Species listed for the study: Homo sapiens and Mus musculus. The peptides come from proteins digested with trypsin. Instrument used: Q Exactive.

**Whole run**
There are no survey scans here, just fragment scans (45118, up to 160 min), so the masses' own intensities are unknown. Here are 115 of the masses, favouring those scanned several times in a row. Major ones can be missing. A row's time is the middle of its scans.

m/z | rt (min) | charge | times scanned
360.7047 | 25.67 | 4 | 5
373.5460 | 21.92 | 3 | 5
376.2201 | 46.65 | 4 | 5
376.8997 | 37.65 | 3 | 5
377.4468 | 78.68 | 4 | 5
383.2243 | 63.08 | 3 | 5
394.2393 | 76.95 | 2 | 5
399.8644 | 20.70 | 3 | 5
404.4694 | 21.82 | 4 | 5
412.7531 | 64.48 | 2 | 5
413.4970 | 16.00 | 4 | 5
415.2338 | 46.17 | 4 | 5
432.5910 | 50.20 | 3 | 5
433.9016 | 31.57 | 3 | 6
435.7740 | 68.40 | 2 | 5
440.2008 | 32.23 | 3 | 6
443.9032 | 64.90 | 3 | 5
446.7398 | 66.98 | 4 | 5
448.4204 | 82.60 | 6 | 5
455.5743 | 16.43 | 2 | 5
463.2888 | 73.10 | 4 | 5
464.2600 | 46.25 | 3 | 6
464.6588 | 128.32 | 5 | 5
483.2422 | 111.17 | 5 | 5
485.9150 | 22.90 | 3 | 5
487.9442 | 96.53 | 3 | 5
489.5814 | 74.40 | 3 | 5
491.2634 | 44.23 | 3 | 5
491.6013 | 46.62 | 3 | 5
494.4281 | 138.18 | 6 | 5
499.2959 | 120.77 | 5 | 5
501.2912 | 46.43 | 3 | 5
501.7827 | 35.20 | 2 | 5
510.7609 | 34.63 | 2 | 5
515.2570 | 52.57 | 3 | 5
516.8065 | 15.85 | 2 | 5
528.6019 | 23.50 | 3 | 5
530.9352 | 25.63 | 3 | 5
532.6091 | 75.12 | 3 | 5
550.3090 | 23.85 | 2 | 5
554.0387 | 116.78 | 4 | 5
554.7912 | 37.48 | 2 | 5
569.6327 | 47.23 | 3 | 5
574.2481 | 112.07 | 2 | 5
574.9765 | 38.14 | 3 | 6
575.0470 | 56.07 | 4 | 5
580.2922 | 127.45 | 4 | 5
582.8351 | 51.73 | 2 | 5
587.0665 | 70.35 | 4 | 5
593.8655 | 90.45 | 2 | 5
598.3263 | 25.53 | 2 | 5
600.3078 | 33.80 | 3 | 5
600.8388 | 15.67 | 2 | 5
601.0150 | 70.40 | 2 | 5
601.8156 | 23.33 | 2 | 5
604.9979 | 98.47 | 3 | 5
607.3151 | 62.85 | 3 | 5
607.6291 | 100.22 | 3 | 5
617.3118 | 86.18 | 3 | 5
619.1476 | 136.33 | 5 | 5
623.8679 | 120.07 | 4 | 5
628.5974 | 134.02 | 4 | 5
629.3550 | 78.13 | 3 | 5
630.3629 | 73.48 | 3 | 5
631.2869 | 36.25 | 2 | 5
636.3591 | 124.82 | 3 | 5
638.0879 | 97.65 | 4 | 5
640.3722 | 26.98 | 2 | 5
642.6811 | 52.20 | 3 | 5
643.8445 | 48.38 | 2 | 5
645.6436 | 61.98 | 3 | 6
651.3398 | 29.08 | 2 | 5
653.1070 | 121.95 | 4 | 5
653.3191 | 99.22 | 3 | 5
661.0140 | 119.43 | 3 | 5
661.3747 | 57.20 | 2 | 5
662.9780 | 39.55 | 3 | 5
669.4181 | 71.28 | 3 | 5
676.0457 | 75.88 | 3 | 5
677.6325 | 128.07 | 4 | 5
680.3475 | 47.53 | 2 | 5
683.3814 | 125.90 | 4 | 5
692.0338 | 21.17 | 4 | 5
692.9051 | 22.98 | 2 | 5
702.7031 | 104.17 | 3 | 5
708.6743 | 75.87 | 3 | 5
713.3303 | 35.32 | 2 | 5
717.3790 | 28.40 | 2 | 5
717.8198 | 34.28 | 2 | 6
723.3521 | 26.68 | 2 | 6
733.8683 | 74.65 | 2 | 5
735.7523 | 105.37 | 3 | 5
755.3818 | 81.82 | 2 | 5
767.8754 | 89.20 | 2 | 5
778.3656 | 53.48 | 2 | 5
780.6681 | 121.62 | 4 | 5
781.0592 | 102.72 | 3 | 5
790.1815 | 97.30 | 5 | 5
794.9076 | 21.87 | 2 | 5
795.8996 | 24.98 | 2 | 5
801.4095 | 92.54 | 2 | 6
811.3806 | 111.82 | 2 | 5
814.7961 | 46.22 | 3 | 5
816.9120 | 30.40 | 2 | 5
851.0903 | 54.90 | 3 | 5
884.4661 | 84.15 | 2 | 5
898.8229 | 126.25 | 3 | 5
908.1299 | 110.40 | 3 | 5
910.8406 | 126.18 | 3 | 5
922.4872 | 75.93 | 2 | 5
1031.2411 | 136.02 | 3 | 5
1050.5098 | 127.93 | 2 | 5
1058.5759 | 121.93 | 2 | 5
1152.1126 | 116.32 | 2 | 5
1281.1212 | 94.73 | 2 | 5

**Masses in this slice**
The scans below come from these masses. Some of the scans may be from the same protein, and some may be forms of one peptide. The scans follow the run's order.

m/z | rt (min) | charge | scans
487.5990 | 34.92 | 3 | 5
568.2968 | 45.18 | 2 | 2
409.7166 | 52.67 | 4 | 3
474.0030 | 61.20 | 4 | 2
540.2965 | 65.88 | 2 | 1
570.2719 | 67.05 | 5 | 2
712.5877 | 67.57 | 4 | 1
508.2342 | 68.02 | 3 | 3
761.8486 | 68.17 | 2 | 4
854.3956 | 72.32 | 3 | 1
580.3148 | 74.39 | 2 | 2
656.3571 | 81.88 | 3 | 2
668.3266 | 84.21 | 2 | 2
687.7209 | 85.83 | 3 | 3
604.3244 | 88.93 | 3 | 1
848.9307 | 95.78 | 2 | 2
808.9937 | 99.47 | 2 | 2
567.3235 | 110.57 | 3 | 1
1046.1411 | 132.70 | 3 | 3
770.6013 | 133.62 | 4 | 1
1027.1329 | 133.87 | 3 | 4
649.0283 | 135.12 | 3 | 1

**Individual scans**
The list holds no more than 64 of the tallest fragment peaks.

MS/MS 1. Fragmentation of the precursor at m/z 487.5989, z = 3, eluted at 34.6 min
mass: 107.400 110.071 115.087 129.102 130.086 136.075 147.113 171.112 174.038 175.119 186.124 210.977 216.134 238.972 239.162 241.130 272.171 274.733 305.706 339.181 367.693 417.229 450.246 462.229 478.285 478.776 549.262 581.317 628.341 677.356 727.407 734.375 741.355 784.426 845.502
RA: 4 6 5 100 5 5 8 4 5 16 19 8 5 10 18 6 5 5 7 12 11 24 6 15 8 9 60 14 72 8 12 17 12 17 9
Ion assignments: y1 +R at 175.119, y4 +GTE at 462.229, y5 +S at 549.262, y6 +K at 677.356, y6^2 at 339.181, y7 +G at 734.375, y7^2 at 367.693, y8^2 +V at 417.229, b3^2 +TRL at 186.124, b6 +AAD at 628.341, b7 +V at 727.407, b8 +G at 784.426, b2-17 at 241.130, KS internal at 216.134
Peptide: TRLAADVGKSGTER (confident)

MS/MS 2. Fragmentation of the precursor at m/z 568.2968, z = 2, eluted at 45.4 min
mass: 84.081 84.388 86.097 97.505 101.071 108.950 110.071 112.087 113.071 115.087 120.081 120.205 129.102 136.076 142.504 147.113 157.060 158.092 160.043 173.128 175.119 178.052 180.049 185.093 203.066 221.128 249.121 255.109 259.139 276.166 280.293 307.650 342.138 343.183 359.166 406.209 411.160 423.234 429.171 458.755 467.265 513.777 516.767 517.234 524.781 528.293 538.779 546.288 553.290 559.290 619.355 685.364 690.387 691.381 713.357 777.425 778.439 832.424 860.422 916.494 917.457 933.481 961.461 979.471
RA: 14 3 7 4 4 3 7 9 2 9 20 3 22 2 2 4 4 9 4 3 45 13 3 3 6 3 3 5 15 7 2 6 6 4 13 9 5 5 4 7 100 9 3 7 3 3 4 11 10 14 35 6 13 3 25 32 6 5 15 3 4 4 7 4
Ion assignments: y1 +R at 175.119, y2 +T at 276.166, y3 +F at 423.234, y5 +PV at 619.355, y6 +A at 690.387, y7 +S at 777.425, y8^2 +R at 467.265, y9^2 +D at 524.781, b2 +SD at 203.066, b3 +R at 359.166, b5 +SA at 517.234, b6^2 +P at 307.650, b7 +V at 713.357, b8 +F at 860.422, b9 +T at 961.461, y1-17 at 158.092, y2-17 at 259.139, y3-17 at 406.209, y8-17 at 916.494, y8-17^2 at 458.755, b3-17 at 342.138, b4-17 at 429.171, a7 at 685.364, a8 at 832.424, a9 at 933.481, p-18^2 at 559.290, FT-28 internal at 221.128, FT internal at 249.121, immonium R-17 at 112.087, immonium F at 120.081
Peptide: SDRSAPVFTR (confident)

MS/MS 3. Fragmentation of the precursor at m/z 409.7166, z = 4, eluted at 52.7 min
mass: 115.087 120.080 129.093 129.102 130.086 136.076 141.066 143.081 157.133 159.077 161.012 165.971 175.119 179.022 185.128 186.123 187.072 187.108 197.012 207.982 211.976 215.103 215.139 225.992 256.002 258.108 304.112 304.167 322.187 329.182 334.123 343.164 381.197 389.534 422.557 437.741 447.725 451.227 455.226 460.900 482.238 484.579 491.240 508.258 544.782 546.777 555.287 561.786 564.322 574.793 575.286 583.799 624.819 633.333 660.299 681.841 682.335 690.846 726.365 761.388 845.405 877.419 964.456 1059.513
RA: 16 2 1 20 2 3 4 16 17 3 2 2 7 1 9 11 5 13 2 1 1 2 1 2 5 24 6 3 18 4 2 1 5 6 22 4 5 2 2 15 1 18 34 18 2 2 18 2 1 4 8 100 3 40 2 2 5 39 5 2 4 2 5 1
Ion assignments: y1 +R at 175.119, y2 +F at 322.187, y3 +E at 451.227, y4^2 +R at 304.167, y7^2 +GTE at 447.725, y8^2 +S at 491.240, y9^2 +K at 555.287, y10^2 +G at 583.799, y10^3 at 389.534, y11^2 +V at 633.333, y11^3 at 422.557, y12^2 +D at 690.846, y12^3 at 460.900, y13^2 +A at 726.365, y13^3 at 484.579, y14^3 +A at 508.258, b2 +LA at 185.128, y7-17 at 877.419, y8-18^2 at 482.238, y9-17^2 at 546.777, y10-18^2 at 574.793, y10-17^2 at 575.286, y11-17^2 at 624.819, y12-18^2 at 681.841, y12-17^2 at 682.335, a2 at 157.133, AA-28 internal at 115.087, GT-18 internal at 141.066, AA internal at 143.081, GT internal at 159.077, GK internal at 186.123, AD internal at 187.072, DV-28 internal at 187.108, DV internal at 215.103, AAD internal at 258.108, immonium F at 120.080
Peptide: LAADVGKSGTEREFR (confident)

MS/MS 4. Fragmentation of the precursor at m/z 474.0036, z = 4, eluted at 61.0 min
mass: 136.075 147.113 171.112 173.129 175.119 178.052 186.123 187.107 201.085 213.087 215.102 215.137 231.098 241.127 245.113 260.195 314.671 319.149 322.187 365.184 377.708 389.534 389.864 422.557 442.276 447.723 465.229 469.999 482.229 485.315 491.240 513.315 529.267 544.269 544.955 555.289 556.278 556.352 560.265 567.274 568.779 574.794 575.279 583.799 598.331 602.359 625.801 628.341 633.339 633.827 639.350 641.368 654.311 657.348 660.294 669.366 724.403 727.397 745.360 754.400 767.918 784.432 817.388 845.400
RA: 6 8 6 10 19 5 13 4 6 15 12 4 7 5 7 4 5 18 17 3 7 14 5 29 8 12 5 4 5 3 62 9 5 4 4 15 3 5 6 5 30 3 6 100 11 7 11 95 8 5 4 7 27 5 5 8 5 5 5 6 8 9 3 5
Against scan 3, this peptide measures about 257.15 Da heavier. The peaks in common include scan 3's y2, y7^2, y8^2, y9^2, y10^2, y10^3, y11^2 and y11^3. Moved by the same mass: scan 3's b2 to 442.276 (b4 here).
Ion assignments: y1 +R at 175.119, y2 +F at 322.187, y7^2 at 447.723, y8^2 +S at 491.240, y9^2 +K at 555.289, y10^2 +G at 583.799, y10^3 at 389.534, y11^2 +V at 633.339, y11^3 at 422.557, b3^2 +TRL at 186.123, b4 +A at 442.276, b5 +A at 513.315, b6 +D at 628.341, b6^2 at 314.671, b8 +VG at 784.432, y10-18^2 at 574.794, b2-17 at 241.127, a5 at 485.315, DV-28 internal at 187.107, TE-18 internal at 213.087, DV internal at 215.102, TE internal at 231.098
Peptide: TRLAADVGKSGTEREFR (confident)

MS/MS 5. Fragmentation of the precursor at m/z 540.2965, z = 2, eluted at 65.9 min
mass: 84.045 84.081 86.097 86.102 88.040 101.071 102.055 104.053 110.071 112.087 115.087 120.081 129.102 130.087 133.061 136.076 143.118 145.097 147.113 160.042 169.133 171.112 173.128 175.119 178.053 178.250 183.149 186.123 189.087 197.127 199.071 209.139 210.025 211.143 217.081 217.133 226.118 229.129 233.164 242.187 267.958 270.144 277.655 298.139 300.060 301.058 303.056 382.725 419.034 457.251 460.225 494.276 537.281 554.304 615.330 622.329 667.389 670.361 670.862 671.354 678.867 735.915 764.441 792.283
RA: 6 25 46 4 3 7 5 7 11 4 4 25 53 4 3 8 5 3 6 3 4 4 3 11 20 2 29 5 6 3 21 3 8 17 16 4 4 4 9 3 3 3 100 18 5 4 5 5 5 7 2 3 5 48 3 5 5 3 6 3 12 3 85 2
Ion assignments: y1 +R at 175.119, y5 at 457.251, y5^2 at 229.129, y6 +P at 554.304, y6^2 at 277.655, y7 +L at 667.389, y8 +P at 764.441, y8^2 at 382.725, b2 +DT at 217.081, y6-17 at 537.281, b2-18 at 199.071, b3-18 at 298.139, a1 at 88.040, a2 at 189.087, VP-28 internal at 169.133, PL-28 internal at 183.149, VP internal at 197.127, PL internal at 211.143, immonium L/I at 86.097, immonium R-17 at 112.087
Peptide: DTVPLPPGGAR (confident)

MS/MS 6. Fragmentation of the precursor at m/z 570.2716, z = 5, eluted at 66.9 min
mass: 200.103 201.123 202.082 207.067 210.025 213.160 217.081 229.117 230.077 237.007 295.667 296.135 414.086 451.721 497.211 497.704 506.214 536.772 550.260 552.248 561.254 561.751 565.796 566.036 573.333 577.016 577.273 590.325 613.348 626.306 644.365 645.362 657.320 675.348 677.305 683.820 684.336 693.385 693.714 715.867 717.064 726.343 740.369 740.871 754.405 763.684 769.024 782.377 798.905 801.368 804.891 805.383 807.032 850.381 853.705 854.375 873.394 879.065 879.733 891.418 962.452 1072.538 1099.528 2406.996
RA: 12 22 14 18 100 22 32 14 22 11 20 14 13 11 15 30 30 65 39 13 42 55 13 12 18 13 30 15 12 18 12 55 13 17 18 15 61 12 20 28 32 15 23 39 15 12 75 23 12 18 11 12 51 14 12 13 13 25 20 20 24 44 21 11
Ion assignments: y5 at 590.325, y5^2 at 295.667, y8 +EGD at 891.418, y9 +A at 962.452, y10 +H at 1099.528, y10^2 at 550.260, y12^2 +TI at 657.320, y14^2 +SY at 782.377, y20^3 at 769.024, y21^3 +N at 807.032, y23^3 +SE at 879.065, b2 +IV at 213.160, y8-18 at 873.394, b12-18^2 at 677.305
Peptide: IVSENPQREAC[Carbamidomethyl]SYTIHAEGDERGTK (fairly confident)

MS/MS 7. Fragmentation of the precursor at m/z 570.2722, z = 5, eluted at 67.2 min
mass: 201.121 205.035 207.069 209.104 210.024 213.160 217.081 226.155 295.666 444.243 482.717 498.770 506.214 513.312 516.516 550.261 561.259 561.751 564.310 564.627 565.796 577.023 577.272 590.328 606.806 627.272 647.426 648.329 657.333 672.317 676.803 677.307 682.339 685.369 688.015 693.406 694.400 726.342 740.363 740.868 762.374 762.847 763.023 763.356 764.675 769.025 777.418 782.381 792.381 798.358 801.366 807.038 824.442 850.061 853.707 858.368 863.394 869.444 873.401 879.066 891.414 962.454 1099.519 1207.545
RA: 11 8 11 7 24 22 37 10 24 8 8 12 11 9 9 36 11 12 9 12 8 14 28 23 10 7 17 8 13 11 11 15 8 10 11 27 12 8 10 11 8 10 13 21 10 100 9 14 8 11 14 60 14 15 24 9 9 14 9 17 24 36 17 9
Same precursor as scan 6 and at about the same time. Shared peaks include scan 6's y9, y10, y10^2, y12^2, y14^2, y20^3, y21^3 and y23^3.
Ion assignments: y5 at 590.328, y5^2 at 295.666, y7 +GD at 762.374, y8 +E at 891.414, y9 +A at 962.454, y10 +H at 1099.519, y10^2 at 550.261, y11^2 +I at 606.806, y12^2 +T at 657.333, y14^2 +SY at 782.381, y20^3 at 769.025, y21^3 +N at 807.038, y22^3 +E at 850.061, y23^3 +S at 879.066, b2 +IV at 213.160, y8-18 at 873.401, y12-18^2 at 648.329, b12-18^2 at 677.307, HA internal at 209.104, SE internal at 217.081
Peptide: IVSENPQREAC[Carbamidomethyl]SYTIHAEGDERGTK (confident)

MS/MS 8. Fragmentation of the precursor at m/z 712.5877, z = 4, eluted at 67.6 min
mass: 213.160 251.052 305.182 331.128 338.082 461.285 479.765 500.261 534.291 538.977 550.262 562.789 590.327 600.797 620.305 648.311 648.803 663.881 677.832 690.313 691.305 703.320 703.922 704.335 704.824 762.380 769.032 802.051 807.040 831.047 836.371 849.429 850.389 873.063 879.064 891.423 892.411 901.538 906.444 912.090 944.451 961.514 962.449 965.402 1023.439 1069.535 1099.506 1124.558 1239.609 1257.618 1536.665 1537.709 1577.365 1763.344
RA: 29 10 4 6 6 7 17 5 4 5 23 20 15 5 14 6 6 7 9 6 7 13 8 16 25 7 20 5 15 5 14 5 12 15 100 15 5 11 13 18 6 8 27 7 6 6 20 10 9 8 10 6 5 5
Same neutral mass as scan 6, in a different charge state. The peaks in common include that scan's y5, y8, y9, y10, y10^2, y20^3, y21^3 and y23^3.
Ion assignments: y3 +GTK at 305.182, y4 +R at 461.285, y5 +E at 590.327, y7 +GD at 762.380, y8 +E at 891.423, y9 +A at 962.449, y10 +H at 1099.506, y10^2 at 550.262, y20^3 at 769.032, y21^3 +N at 807.040, y23^3 +SE at 879.064, y24^3 +V at 912.090, b2 +IV at 213.160, b10 at 1124.558, b10^2 at 562.789, y9-18 at 944.451, SEN internal at 331.128
Peptide: IVSENPQREAC[Carbamidomethyl]SYTIHAEGDERGTK (confident)

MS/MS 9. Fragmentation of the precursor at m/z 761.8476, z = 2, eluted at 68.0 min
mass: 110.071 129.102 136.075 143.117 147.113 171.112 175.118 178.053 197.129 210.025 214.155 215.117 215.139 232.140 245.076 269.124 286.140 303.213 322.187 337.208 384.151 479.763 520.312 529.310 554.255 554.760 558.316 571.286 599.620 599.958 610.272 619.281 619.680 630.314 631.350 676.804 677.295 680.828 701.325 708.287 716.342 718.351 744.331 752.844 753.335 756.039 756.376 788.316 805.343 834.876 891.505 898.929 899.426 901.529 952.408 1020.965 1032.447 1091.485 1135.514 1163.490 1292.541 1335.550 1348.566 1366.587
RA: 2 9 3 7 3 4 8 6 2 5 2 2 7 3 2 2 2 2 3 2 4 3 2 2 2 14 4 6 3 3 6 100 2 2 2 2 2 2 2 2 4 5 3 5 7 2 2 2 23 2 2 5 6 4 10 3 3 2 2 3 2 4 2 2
Ion assignments: y1 +R at 175.118, y2 +G at 232.140, y6 at 708.287, y7 +P at 805.343, y8 +F at 952.408, y9^2 +R at 554.760, y10^2 +E at 619.281, b2 +AV at 171.112, b3 +D at 286.140, b5 +ER at 571.286, b6 +F at 718.351, b9 +PGC[Carbamidomethyl] at 1032.447, b10 +M at 1163.490, b12 +QG at 1348.566, y2-17 at 215.117, y7-17 at 788.316, y9-17 at 1091.485, y10-18^2 at 610.272, y11-17 at 1335.550, b5-17 at 554.255, b6-17 at 701.325, a2 at 143.117, p-18^2 at 752.844, p-17^2 at 753.335, DE internal at 245.076
Peptide: AVDERFPGC[Carbamidomethyl]MQGR (confident)

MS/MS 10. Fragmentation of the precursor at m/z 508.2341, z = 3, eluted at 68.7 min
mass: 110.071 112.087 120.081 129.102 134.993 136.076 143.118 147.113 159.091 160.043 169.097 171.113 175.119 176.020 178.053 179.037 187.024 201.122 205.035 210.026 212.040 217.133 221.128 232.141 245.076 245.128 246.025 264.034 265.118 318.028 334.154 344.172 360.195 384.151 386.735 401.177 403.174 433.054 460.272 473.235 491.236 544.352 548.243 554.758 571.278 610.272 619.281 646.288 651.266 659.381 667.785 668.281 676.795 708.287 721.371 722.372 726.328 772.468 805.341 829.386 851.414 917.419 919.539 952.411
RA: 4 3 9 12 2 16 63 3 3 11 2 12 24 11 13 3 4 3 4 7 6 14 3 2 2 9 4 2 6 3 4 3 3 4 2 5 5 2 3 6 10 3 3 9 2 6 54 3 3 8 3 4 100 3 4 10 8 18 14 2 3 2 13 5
Same neutral mass as scan 9, in a different charge state. Recurring here: scan 9's b5, y1, y2, y6, y7, y8, y9^2 and y10^2.
Ion assignments: y1 +R at 175.119, y2 +G at 232.141, y3 +Q at 360.195, y4 +M at 491.236, y5 +C[Carbamidomethyl] at 651.266, y6 +G at 708.287, y7 +P at 805.341, y7^2 at 403.174, y8 +F at 952.411, y9^2 +R at 554.758, y10^2 +E at 619.281, y11^2 +D at 676.795, y12^2 +V at 726.328, b2 +AV at 171.113, b5 +DER at 571.278, b11^2 at 646.288, y10-18^2 at 610.272, y11-18^2 at 667.785, y11-17^2 at 668.281, a2 at 143.118, DE internal at 245.076, DER internal at 401.177, DERF internal at 548.243, immonium R-17 at 112.087, immonium F at 120.081
Peptide: AVDERFPGC[Carbamidomethyl]MQGR (confident)
Looks chimeric with: PFLDIQKR, 2+, precursor 508.80. Ions: b2 at 245.128, b4 at 473.235, y4 at 544.352, y5 at 659.381, y6 at 772.468

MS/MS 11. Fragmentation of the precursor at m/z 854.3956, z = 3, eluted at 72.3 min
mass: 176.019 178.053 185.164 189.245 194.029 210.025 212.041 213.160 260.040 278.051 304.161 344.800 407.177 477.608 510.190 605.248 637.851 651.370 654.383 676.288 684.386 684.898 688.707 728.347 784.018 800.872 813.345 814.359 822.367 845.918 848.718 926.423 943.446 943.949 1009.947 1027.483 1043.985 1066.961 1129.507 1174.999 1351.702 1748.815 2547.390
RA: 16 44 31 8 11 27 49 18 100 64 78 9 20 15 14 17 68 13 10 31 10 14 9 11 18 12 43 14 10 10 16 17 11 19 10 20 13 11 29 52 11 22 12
Compared with scan 6, this peptide measures about 286.16 Da lighter. Recurring here: scan 6's b2. Shifted by that mass, divided by the ion's charge: scan 6's y5 to 304.161 (y2 here), y8 to 605.248 (y5 here), y9 to 676.288 (y6 here), y10^2 to 407.177 (y7^2 here).
Ion assignments: y2 +ER at 304.161, y5 +EGD at 605.248, y6 +A at 676.288, y7 +H at 813.345, y7^2 at 407.177, y8 +I at 926.423, y9 +T at 1027.483, y17^2 at 1009.947, y18^2 +N at 1066.961, y20^2 +SE at 1174.999, b2 +IV at 213.160, b15 at 1748.815, b16^2 +H at 943.446, b20^2 at 1129.507, a2 at 185.164, p-17^3 at 848.718, b16^2 13C at 943.949
Peptide: IVSENPQREAC[Carbamidomethyl]SYTIHAEGDER (fairly confident)

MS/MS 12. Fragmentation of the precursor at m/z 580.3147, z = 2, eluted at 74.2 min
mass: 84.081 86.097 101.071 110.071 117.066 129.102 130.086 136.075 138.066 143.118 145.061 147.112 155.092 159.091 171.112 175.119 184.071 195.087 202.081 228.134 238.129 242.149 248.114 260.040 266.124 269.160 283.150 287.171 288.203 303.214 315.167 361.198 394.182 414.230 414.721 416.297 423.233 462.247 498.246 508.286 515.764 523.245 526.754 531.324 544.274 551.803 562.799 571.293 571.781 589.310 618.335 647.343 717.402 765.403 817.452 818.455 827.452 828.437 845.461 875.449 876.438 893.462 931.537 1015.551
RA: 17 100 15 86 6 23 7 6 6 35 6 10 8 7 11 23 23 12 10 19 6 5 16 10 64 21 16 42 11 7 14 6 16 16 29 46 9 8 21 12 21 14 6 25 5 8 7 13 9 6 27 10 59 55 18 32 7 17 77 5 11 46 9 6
Ion assignments: y1 +K at 147.112, y2 +R at 303.214, y3 +L at 416.297, y4 +D at 531.324, y5 +W at 717.402, y6 +Q at 845.461, y6^2 at 423.233, y8^2 +GI at 508.286, y9^2 +S at 551.803, b2 +GS at 145.061, b3 +G at 202.081, b4 +I at 315.167, y1-18 at 129.102, y1-17 at 130.086, y6-18 at 827.452, y6-17 at 828.437, y6-18^2 at 414.230, y6-17^2 at 414.721, b3-18 at 184.071, a2 at 117.066, a4 at 287.171, immonium K-17 at 84.081, immonium L/I at 86.097, immonium Q at 101.071, immonium W at 159.091
Peptide: GSGIQWDLRK (confident)
Looks chimeric with: AGHQFGVTWR, 2+, precursor 579.79. Ions: y1 at 175.119, b3 at 266.124, y2 at 361.198, b4 at 394.182, y3 at 462.247, y5 at 618.335, y6 at 765.403, y7 at 893.462

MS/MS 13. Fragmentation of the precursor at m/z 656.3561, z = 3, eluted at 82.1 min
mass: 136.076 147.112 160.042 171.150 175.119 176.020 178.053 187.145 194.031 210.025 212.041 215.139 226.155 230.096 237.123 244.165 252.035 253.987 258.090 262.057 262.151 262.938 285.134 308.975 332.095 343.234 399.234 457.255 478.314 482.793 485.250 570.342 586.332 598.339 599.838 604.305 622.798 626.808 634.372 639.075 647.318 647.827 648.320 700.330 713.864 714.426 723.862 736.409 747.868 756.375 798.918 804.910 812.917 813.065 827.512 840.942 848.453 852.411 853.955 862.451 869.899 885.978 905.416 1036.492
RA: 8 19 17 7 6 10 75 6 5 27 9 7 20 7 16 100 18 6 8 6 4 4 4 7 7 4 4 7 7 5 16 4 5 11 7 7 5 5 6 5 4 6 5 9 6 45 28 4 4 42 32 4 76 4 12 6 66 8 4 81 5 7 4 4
Ion assignments: y1 +K at 147.112, y2 +P at 244.165, y3 +V at 343.234, y12^2 at 634.372, b3 +RLE at 399.234, b6 +GED at 700.330, b11^2 at 622.798, b14^2 +PIG at 756.375, b15^2 +L at 812.917, b16^2 +V at 862.451, y2-18 at 226.155, b14-17^2 at 747.868
Peptide: RLEGEDSARETPIGLVPK (fairly confident)

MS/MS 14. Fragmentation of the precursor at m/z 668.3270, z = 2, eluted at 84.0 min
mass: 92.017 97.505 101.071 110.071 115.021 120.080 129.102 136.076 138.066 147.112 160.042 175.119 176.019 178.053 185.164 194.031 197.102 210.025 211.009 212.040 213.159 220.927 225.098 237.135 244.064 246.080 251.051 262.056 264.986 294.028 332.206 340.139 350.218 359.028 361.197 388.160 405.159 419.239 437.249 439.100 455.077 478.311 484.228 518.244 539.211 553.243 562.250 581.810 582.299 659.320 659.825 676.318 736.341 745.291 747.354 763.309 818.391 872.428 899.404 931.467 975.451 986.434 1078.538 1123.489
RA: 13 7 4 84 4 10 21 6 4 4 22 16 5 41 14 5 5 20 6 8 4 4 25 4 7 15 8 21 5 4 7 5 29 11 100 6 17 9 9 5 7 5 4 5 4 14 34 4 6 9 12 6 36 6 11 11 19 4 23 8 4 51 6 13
Ion assignments: y1 +R at 175.119, y2 +W at 361.197, y5 +PYD at 736.341, y6 +Y at 899.404, y7 +S at 986.434, y8 +H at 1123.489, y8^2 at 562.250, b2 +LV at 213.159, b3 +H at 350.218, b4 +S at 437.249, b8 at 975.451, y8-18^2 at 553.243, b3-18 at 332.206, b4-18 at 419.239, b5-18 at 582.299, a2 at 185.164, p-18^2 at 659.320, HS-28 internal at 197.102, HS internal at 225.098, VH internal at 237.135, HSY internal at 388.160, YPYD internal at 539.211, immonium H at 110.071, immonium Y at 136.076, p-18^2 13C at 659.825
Peptide: LVHSYPYDWR (confident)

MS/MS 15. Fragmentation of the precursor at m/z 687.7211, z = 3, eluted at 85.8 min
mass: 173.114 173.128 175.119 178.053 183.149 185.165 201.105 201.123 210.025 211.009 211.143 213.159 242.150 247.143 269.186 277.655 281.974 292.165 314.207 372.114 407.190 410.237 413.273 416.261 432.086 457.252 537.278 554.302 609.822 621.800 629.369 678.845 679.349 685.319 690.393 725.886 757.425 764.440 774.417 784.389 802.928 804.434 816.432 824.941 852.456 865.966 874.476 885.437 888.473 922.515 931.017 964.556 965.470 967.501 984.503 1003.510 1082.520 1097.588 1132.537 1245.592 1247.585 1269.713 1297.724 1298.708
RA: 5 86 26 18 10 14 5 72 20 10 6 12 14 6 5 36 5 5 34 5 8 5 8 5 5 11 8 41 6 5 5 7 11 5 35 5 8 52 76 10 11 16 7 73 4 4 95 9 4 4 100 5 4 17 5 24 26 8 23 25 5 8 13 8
Relative to scan 5, the neutral mass is about 981.56 Da heavier. Shared peaks include scan 5's y1, y5, y6, y6^2 and y8.
Ion assignments: y1 +R at 175.119, y5 at 457.252, y6 +P at 554.302, y6^2 at 277.655, y8 +PL at 764.440, y10 +TV at 964.556, y14^2 at 725.886, y15^2 +P at 774.417, y16^2 +T at 824.941, y17^2 +V at 874.476, y18^2 +I at 931.017, b2 +TV at 201.123, b3 +I at 314.207, b4 +V at 413.273, b10 at 1097.588, y6-17 at 537.278, y16-17^2 at 816.432, y17-17^2 at 865.966, a2 at 173.128, PL-28 internal at 183.149, VI-28 internal at 185.165, PL internal at 211.143, VI internal at 213.159
Peptide: TVIVTPSQRDTVPLPPGGAR (confident)

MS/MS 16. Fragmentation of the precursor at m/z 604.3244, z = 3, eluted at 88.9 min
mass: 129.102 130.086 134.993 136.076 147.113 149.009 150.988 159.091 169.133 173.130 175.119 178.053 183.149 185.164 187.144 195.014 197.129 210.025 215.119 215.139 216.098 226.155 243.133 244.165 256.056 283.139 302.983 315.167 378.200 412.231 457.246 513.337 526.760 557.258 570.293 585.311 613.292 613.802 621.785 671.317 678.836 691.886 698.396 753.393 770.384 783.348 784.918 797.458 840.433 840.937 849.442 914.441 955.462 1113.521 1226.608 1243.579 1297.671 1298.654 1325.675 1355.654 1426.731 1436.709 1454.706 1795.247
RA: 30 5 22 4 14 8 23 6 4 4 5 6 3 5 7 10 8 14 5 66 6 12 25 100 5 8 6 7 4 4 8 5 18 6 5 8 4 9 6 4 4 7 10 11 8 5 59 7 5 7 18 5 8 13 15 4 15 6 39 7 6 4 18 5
Against scan 13, the neutral mass is about 156.10 Da lighter. Shared peaks include scan 13's y1 and y2. Shifted by that mass: that scan's b3 to 243.133 (b2 here).
Ion assignments: y1 +K at 147.113, y2 +P at 244.165, y5 +GLV at 513.337, y13^2 at 691.886, y15^2 +GE at 784.918, y16^2 +E at 849.442, b2 +LE at 243.133, b13 at 1355.654, y1-18 at 129.102, y1-17 at 130.086, y2-18 at 226.155, y16-18^2 at 840.433, a2 at 215.139, VP-28 internal at 169.133, VP internal at 197.129, y16-18^2 13C at 840.937
Peptide: LEGEDSARETPIGLVPK (fairly confident)

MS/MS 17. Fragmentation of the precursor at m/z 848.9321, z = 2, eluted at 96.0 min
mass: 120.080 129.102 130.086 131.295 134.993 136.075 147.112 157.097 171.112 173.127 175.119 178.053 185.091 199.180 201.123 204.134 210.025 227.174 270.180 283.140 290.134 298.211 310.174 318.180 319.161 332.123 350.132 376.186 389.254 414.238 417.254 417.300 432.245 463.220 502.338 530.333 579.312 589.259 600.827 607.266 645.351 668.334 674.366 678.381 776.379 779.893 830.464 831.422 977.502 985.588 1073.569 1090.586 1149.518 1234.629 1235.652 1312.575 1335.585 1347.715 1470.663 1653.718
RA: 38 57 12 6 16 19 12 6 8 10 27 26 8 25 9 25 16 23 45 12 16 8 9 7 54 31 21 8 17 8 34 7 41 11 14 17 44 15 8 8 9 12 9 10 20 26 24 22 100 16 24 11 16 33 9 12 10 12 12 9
Ion assignments: y1 +K at 147.112, y2 +Y at 310.174, y9 at 977.502, y10 +I at 1090.586, y12 +GS at 1234.629, y13 +L at 1347.715, y13^2 at 674.366, b3 +DSF at 350.132, b4 +L at 463.220, b6 +GS at 607.266, y1-18 at 129.102, y1-17 at 130.086, y10-17 at 1073.569, b3-18 at 332.123, b6-18 at 589.259, FLG internal at 318.180, immonium F at 120.080, immonium Y at 136.075
Peptide: DSFLGSIPGKNAAEYK (fairly confident)
Looks chimeric with: LIASYC[Carbamidomethyl]NVGDIEGASK, 2+, precursor 848.91. Ions: b2 at 227.174, b3 at 298.211, y8 at 776.379, y11 at 1149.518, y12 at 1312.575

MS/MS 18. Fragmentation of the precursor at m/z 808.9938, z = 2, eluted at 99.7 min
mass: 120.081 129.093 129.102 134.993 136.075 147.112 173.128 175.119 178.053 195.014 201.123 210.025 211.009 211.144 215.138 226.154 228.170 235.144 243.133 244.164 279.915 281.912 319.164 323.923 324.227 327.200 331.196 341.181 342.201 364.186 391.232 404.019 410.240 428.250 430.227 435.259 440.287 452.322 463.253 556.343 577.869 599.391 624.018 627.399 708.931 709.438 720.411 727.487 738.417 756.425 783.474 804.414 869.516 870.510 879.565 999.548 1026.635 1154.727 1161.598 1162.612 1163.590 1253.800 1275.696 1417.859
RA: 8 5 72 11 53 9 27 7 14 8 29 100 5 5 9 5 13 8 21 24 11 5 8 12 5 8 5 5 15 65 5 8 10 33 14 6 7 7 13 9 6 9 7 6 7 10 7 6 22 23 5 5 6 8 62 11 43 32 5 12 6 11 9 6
Ion assignments: y1 +K at 147.112, y2 +P at 244.164, y3 +S at 331.196, y4 +P at 428.250, y5 +K at 556.343, y8 +PLL at 879.565, y8^2 at 440.287, y9 +F at 1026.635, y10 +K at 1154.727, y10^2 at 577.869, y11 +V at 1253.800, y11^2 at 627.399, y12^2 +Y at 708.931, b2 +SI at 201.123, b3 +Y at 364.186, b4 +V at 463.253, b6 +KF at 738.417, y1-18 at 129.102, y2-18 at 226.154, y4-18 at 410.240, b6-18 at 720.411, a2 at 173.128, a4 at 435.259, PL internal at 211.144, VK internal at 228.170, PLL internal at 324.227, YVK internal at 391.232, PLLK internal at 452.322, immonium F at 120.081, immonium Y at 136.075, y12^2 13C at 709.438
Peptide: SIYVKFPLLKPSPK (confident)

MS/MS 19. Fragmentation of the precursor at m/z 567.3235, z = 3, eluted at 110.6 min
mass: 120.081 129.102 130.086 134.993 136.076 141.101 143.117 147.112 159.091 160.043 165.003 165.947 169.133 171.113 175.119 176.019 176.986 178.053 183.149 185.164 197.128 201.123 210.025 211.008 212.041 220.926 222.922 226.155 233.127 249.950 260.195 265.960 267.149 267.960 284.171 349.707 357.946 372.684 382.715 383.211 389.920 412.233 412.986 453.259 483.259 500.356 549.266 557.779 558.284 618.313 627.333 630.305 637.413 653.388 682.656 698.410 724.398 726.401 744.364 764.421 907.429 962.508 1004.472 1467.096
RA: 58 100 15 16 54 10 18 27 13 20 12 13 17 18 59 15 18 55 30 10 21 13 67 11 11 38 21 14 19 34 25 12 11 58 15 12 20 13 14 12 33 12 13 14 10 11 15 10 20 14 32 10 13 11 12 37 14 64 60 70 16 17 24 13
Ion assignments: y1 +K at 147.112, y2 +H at 284.171, y6 at 764.421, y6^2 at 382.715, b5 at 627.333, b6 +V at 726.401, b7^2 +P at 412.233, y1-18 at 129.102, y1-17 at 130.086, y2-17 at 267.149, a6 at 698.410, PVFHH internal at 618.313, immonium F at 120.081, immonium W at 159.091
Peptide: QRVWGVPIPVFHHK (fairly confident)

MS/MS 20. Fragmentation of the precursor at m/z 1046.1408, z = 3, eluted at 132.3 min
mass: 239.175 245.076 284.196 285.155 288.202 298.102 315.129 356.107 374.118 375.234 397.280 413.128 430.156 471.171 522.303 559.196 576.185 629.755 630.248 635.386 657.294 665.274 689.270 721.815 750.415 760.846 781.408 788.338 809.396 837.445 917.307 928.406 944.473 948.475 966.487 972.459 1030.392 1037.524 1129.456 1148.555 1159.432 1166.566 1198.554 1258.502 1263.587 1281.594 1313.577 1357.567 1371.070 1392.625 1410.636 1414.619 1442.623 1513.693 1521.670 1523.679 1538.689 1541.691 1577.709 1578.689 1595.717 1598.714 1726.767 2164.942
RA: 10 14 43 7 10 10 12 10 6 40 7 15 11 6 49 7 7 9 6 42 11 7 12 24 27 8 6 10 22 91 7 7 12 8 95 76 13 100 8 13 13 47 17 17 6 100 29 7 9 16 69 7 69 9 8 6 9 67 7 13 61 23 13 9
Ion assignments: y2 +IR at 288.202, y3 +S at 375.234, y4 +F at 522.303, y5 +I at 635.386, y6 +D at 750.415, y7 +S at 837.445, y8 +E at 966.487, y9 +A at 1037.524, y10 +E at 1166.566, y11 +D at 1281.594, y12 +E at 1410.636, y13 +Q at 1538.689, y14 +G at 1595.717, y19 at 2164.942, b3 +ALV at 284.196, b4 +L at 397.280, b7 +DC[Carbamidomethyl]H at 809.396, b8 +Y at 972.459, b10 +PE at 1198.554, b11 +D at 1313.577, b11^2 at 657.294, b12 +E at 1442.623, b12^2 at 721.815, b13 +V at 1541.691, b14 +G at 1598.714, b15 +Q at 1726.767, b16^2 +E at 928.406, y8-18 at 948.475, y10-18 at 1148.555, y11-18 at 1263.587, y12-18 at 1392.625, y13-17 at 1521.670, y13-18^2 at 760.846, y14-18 at 1577.709, y14-17 at 1578.689, b13-18 at 1523.679, a12 at 1414.619, a13 at 1513.693, ED internal at 245.076, VGQ internal at 285.155, GQE internal at 315.129, EDE-18 internal at 356.107, EDE internal at 374.118, GQED internal at 430.156, PEDE internal at 471.171, DC[Carbamidomethyl]HY internal at 576.185
Peptide: ALVLDC[Carbamidomethyl]HYPEDEVGQEDEAESDIFSIR (confident)

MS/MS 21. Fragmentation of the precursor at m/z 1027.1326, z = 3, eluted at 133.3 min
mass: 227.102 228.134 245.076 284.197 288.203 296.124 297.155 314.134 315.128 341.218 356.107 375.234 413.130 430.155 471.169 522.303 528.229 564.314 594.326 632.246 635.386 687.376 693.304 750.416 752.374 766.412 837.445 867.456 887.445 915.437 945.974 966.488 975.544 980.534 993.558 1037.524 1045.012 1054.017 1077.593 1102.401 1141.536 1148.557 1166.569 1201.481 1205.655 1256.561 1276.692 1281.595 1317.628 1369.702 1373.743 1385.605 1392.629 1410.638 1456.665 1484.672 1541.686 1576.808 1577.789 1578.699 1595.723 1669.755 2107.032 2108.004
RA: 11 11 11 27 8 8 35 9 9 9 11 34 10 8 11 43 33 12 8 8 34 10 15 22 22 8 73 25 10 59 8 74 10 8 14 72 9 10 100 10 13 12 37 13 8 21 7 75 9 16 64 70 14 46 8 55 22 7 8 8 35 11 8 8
Compared with scan 20, the neutral mass is about 57.02 Da lighter. Shared peaks include scan 20's y6, y7, y8, y9, y10, y11, y12 and y14. Moved by the same mass: that scan's b7 to 752.374, b8 to 915.437, b10 to 1141.536, b11 to 1256.561, b12 to 1385.605.
Ion assignments: y2 +IR at 288.203, y3 +S at 375.234, y4 +F at 522.303, y5 +I at 635.386, y6 +D at 750.416, y7 +S at 837.445, y8 +E at 966.488, y9 +A at 1037.524, y10 +E at 1166.569, y11 +D at 1281.595, y12 +E at 1410.638, y14 +GQ at 1595.723, b3 +ALV at 284.197, b7 at 752.374, b8 +Y at 915.437, b10 +PE at 1141.536, b11 +D at 1256.561, b12 +E at 1385.605, b12^2 at 693.304, b13 +V at 1484.672, b14 +G at 1541.686, b15 +Q at 1669.755, y10-18 at 1148.557, y12-18 at 1392.629, y14-17 at 1578.699, a8 at 887.445, PE internal at 227.102, ED internal at 245.076, GQE internal at 315.128, GQED internal at 430.155, PEDE internal at 471.169
Peptide: ALVLDCHYPEDEVGQEDEAESDIFSIR (confident)

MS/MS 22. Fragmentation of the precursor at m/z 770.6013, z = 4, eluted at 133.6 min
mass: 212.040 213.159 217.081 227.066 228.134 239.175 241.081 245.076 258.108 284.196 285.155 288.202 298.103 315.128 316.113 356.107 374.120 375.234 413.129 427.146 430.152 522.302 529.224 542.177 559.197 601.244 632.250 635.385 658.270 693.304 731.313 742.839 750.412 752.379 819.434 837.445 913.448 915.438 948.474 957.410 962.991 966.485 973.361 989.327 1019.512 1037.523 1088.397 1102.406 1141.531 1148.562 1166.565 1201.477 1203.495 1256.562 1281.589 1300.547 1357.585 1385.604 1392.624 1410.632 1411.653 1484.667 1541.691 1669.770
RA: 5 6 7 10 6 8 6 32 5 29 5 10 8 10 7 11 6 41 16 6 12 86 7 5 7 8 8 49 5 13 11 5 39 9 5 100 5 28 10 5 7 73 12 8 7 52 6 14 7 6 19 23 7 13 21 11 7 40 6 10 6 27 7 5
Same neutral mass as scan 21, at another charge and at about the same time. Shared peaks include that scan's y5, y6, y7, y8, y9, y10, y11 and y12.
Ion assignments: y2 +IR at 288.202, y3 +S at 375.234, y4 +F at 522.302, y5 +I at 635.385, y6 +D at 750.412, y7 +S at 837.445, y8 +E at 966.485, y9 +A at 1037.523, y10 +E at 1166.565, y11 +D at 1281.589, y12 +E at 1410.632, b3 +ALV at 284.196, b7 at 752.379, b8 +Y at 915.438, b10 +PE at 1141.531, b11 +D at 1256.562, b12 +E at 1385.604, b12^2 at 693.304, b13 +V at 1484.667, b13^2 at 742.839, b14 +G at 1541.691, b17^2 +QED at 957.410, y7-18 at 819.434, y8-18 at 948.474, y9-18 at 1019.512, y10-18 at 1148.562, y12-18 at 1392.624, LV internal at 213.159, ES internal at 217.081, ED-18 internal at 227.066, ED internal at 245.076, QE internal at 258.108, VGQ internal at 285.155, DEA-18 internal at 298.103, GQE internal at 315.128, DEA internal at 316.113, EDE-18 internal at 356.107, EDE internal at 374.120, GQED internal at 430.152
Peptide: ALVLDCHYPEDEVGQEDEAESDIFSIR (confident)

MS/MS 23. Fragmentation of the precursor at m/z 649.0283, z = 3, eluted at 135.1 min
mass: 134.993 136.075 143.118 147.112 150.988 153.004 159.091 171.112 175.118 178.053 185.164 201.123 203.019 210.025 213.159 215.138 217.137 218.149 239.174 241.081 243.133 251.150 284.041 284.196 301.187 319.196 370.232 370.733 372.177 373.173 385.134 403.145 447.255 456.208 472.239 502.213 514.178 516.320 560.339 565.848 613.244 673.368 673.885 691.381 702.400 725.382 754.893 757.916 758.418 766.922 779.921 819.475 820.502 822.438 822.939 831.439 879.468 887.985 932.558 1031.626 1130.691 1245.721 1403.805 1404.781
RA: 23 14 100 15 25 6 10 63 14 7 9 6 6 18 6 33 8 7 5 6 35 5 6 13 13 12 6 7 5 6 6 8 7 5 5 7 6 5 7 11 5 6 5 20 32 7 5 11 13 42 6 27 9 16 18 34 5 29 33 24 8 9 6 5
Ion assignments: y1 +K at 147.112, y2 +A at 218.149, y3 +T at 319.196, y4 +Q at 447.255, y5 +L at 560.339, y6 +M at 691.381, y7 +K at 819.475, y8 +I at 932.558, y9 +V at 1031.626, y9^2 at 516.320, y10 +V at 1130.691, y10^2 at 565.848, y11 +D at 1245.721, y12^2 +T at 673.885, y13 +G at 1403.805, y13^2 at 702.400, y14^2 +E at 766.922, y15^2 +E at 831.439, y16^2 +L at 887.985, b2 +AV at 171.112, b3 +L at 284.196, y2-17 at 201.123, y3-18 at 301.187, y6-18 at 673.368, y14-18^2 at 757.916, y15-18^2 at 822.438, y15-17^2 at 822.939, y16-17^2 at 879.468, a2 at 143.118, VL-28 internal at 185.164, VL internal at 213.159, LE-28 internal at 215.138, LE internal at 243.133, LEE internal at 372.177, GTDV internal at 373.173, EGTD internal at 403.145, y14-18^2 13C at 758.418
Peptide: AVLEEGTDVVIKMLQTAK (confident)

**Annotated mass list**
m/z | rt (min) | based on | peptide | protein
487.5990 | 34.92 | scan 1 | TRLAADVGKSGTER | SLC25A6
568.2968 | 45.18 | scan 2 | SDRSAPVFTR | ACSF3
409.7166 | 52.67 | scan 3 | LAADVGKSGTEREFR | SLC25A6
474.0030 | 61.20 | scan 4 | TRLAADVGKSGTEREFR | SLC25A6
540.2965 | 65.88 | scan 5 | DTVPLPPGGAR | PCK2
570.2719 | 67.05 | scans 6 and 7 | IVSENPQREAC[Carbamidomethyl]SYTIHAEGDERGTK | ACSF3
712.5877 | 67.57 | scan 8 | IVSENPQREAC[Carbamidomethyl]SYTIHAEGDERGTK | ACSF3
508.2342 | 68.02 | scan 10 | AVDERFPGC[Carbamidomethyl]MQGR | PCK2
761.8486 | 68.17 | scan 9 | AVDERFPGC[Carbamidomethyl]MQGR | PCK2
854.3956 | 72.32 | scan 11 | IVSENPQREAC[Carbamidomethyl]SYTIHAEGDER | ACSF3
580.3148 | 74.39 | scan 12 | GSGIQWDLRK | NDUFS2
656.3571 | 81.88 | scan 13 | RLEGEDSARETPIGLVPK | PCK2
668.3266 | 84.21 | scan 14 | LVHSYPYDWR | IARS2
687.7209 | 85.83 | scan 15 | TVIVTPSQRDTVPLPPGGAR | PCK2
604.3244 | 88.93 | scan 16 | LEGEDSARETPIGLVPK | PCK2
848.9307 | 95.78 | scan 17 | DSFLGSIPGKNAAEYK | IARS2
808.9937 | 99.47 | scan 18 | SIYVKFPLLKPSPK | IARS2
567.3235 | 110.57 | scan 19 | QRVWGVPIPVFHHK | IARS2
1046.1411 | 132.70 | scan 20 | ALVLDC[Carbamidomethyl]HYPEDEVGQEDEAESDIFSIR | C1QBP
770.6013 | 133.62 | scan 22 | ALVLDCHYPEDEVGQEDEAESDIFSIR | C1QBP
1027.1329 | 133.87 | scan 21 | ALVLDCHYPEDEVGQEDEAESDIFSIR | C1QBP
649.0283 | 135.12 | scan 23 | AVLEEGTDVVIKMLQTAK | IARS2

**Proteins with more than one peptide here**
- Scans 1, 3 and 4: 3 peptides of ADP/ATP translocase 3 (SLC25A6, P12236). These scans cover residues 139-155 of its 298 residues.
- Scans 2, 6, 7, 8 and 11: 3 peptides of Malonate--CoA ligase ACSF3, mitochondrial (ACSF3, Q4G176). These scans cover residues 40-49 and 389-413 of its 576 residues.
- Scans 5, 9, 10, 13, 15 and 16: 5 peptides of Phosphoenolpyruvate carboxykinase [GTP], mitochondrial (PCK2, Q16822). These scans cover residues 109-128, 143-155 and 561-578 of its 640 residues.
- Scans 14, 17, 18, 19 and 23: 5 peptides of Isoleucine--tRNA ligase, mitochondrial (IARS2, Q9NSE4). These scans cover residues 268-281, 434-451, 459-468, 525-538 and 887-902 of its 1012 residues.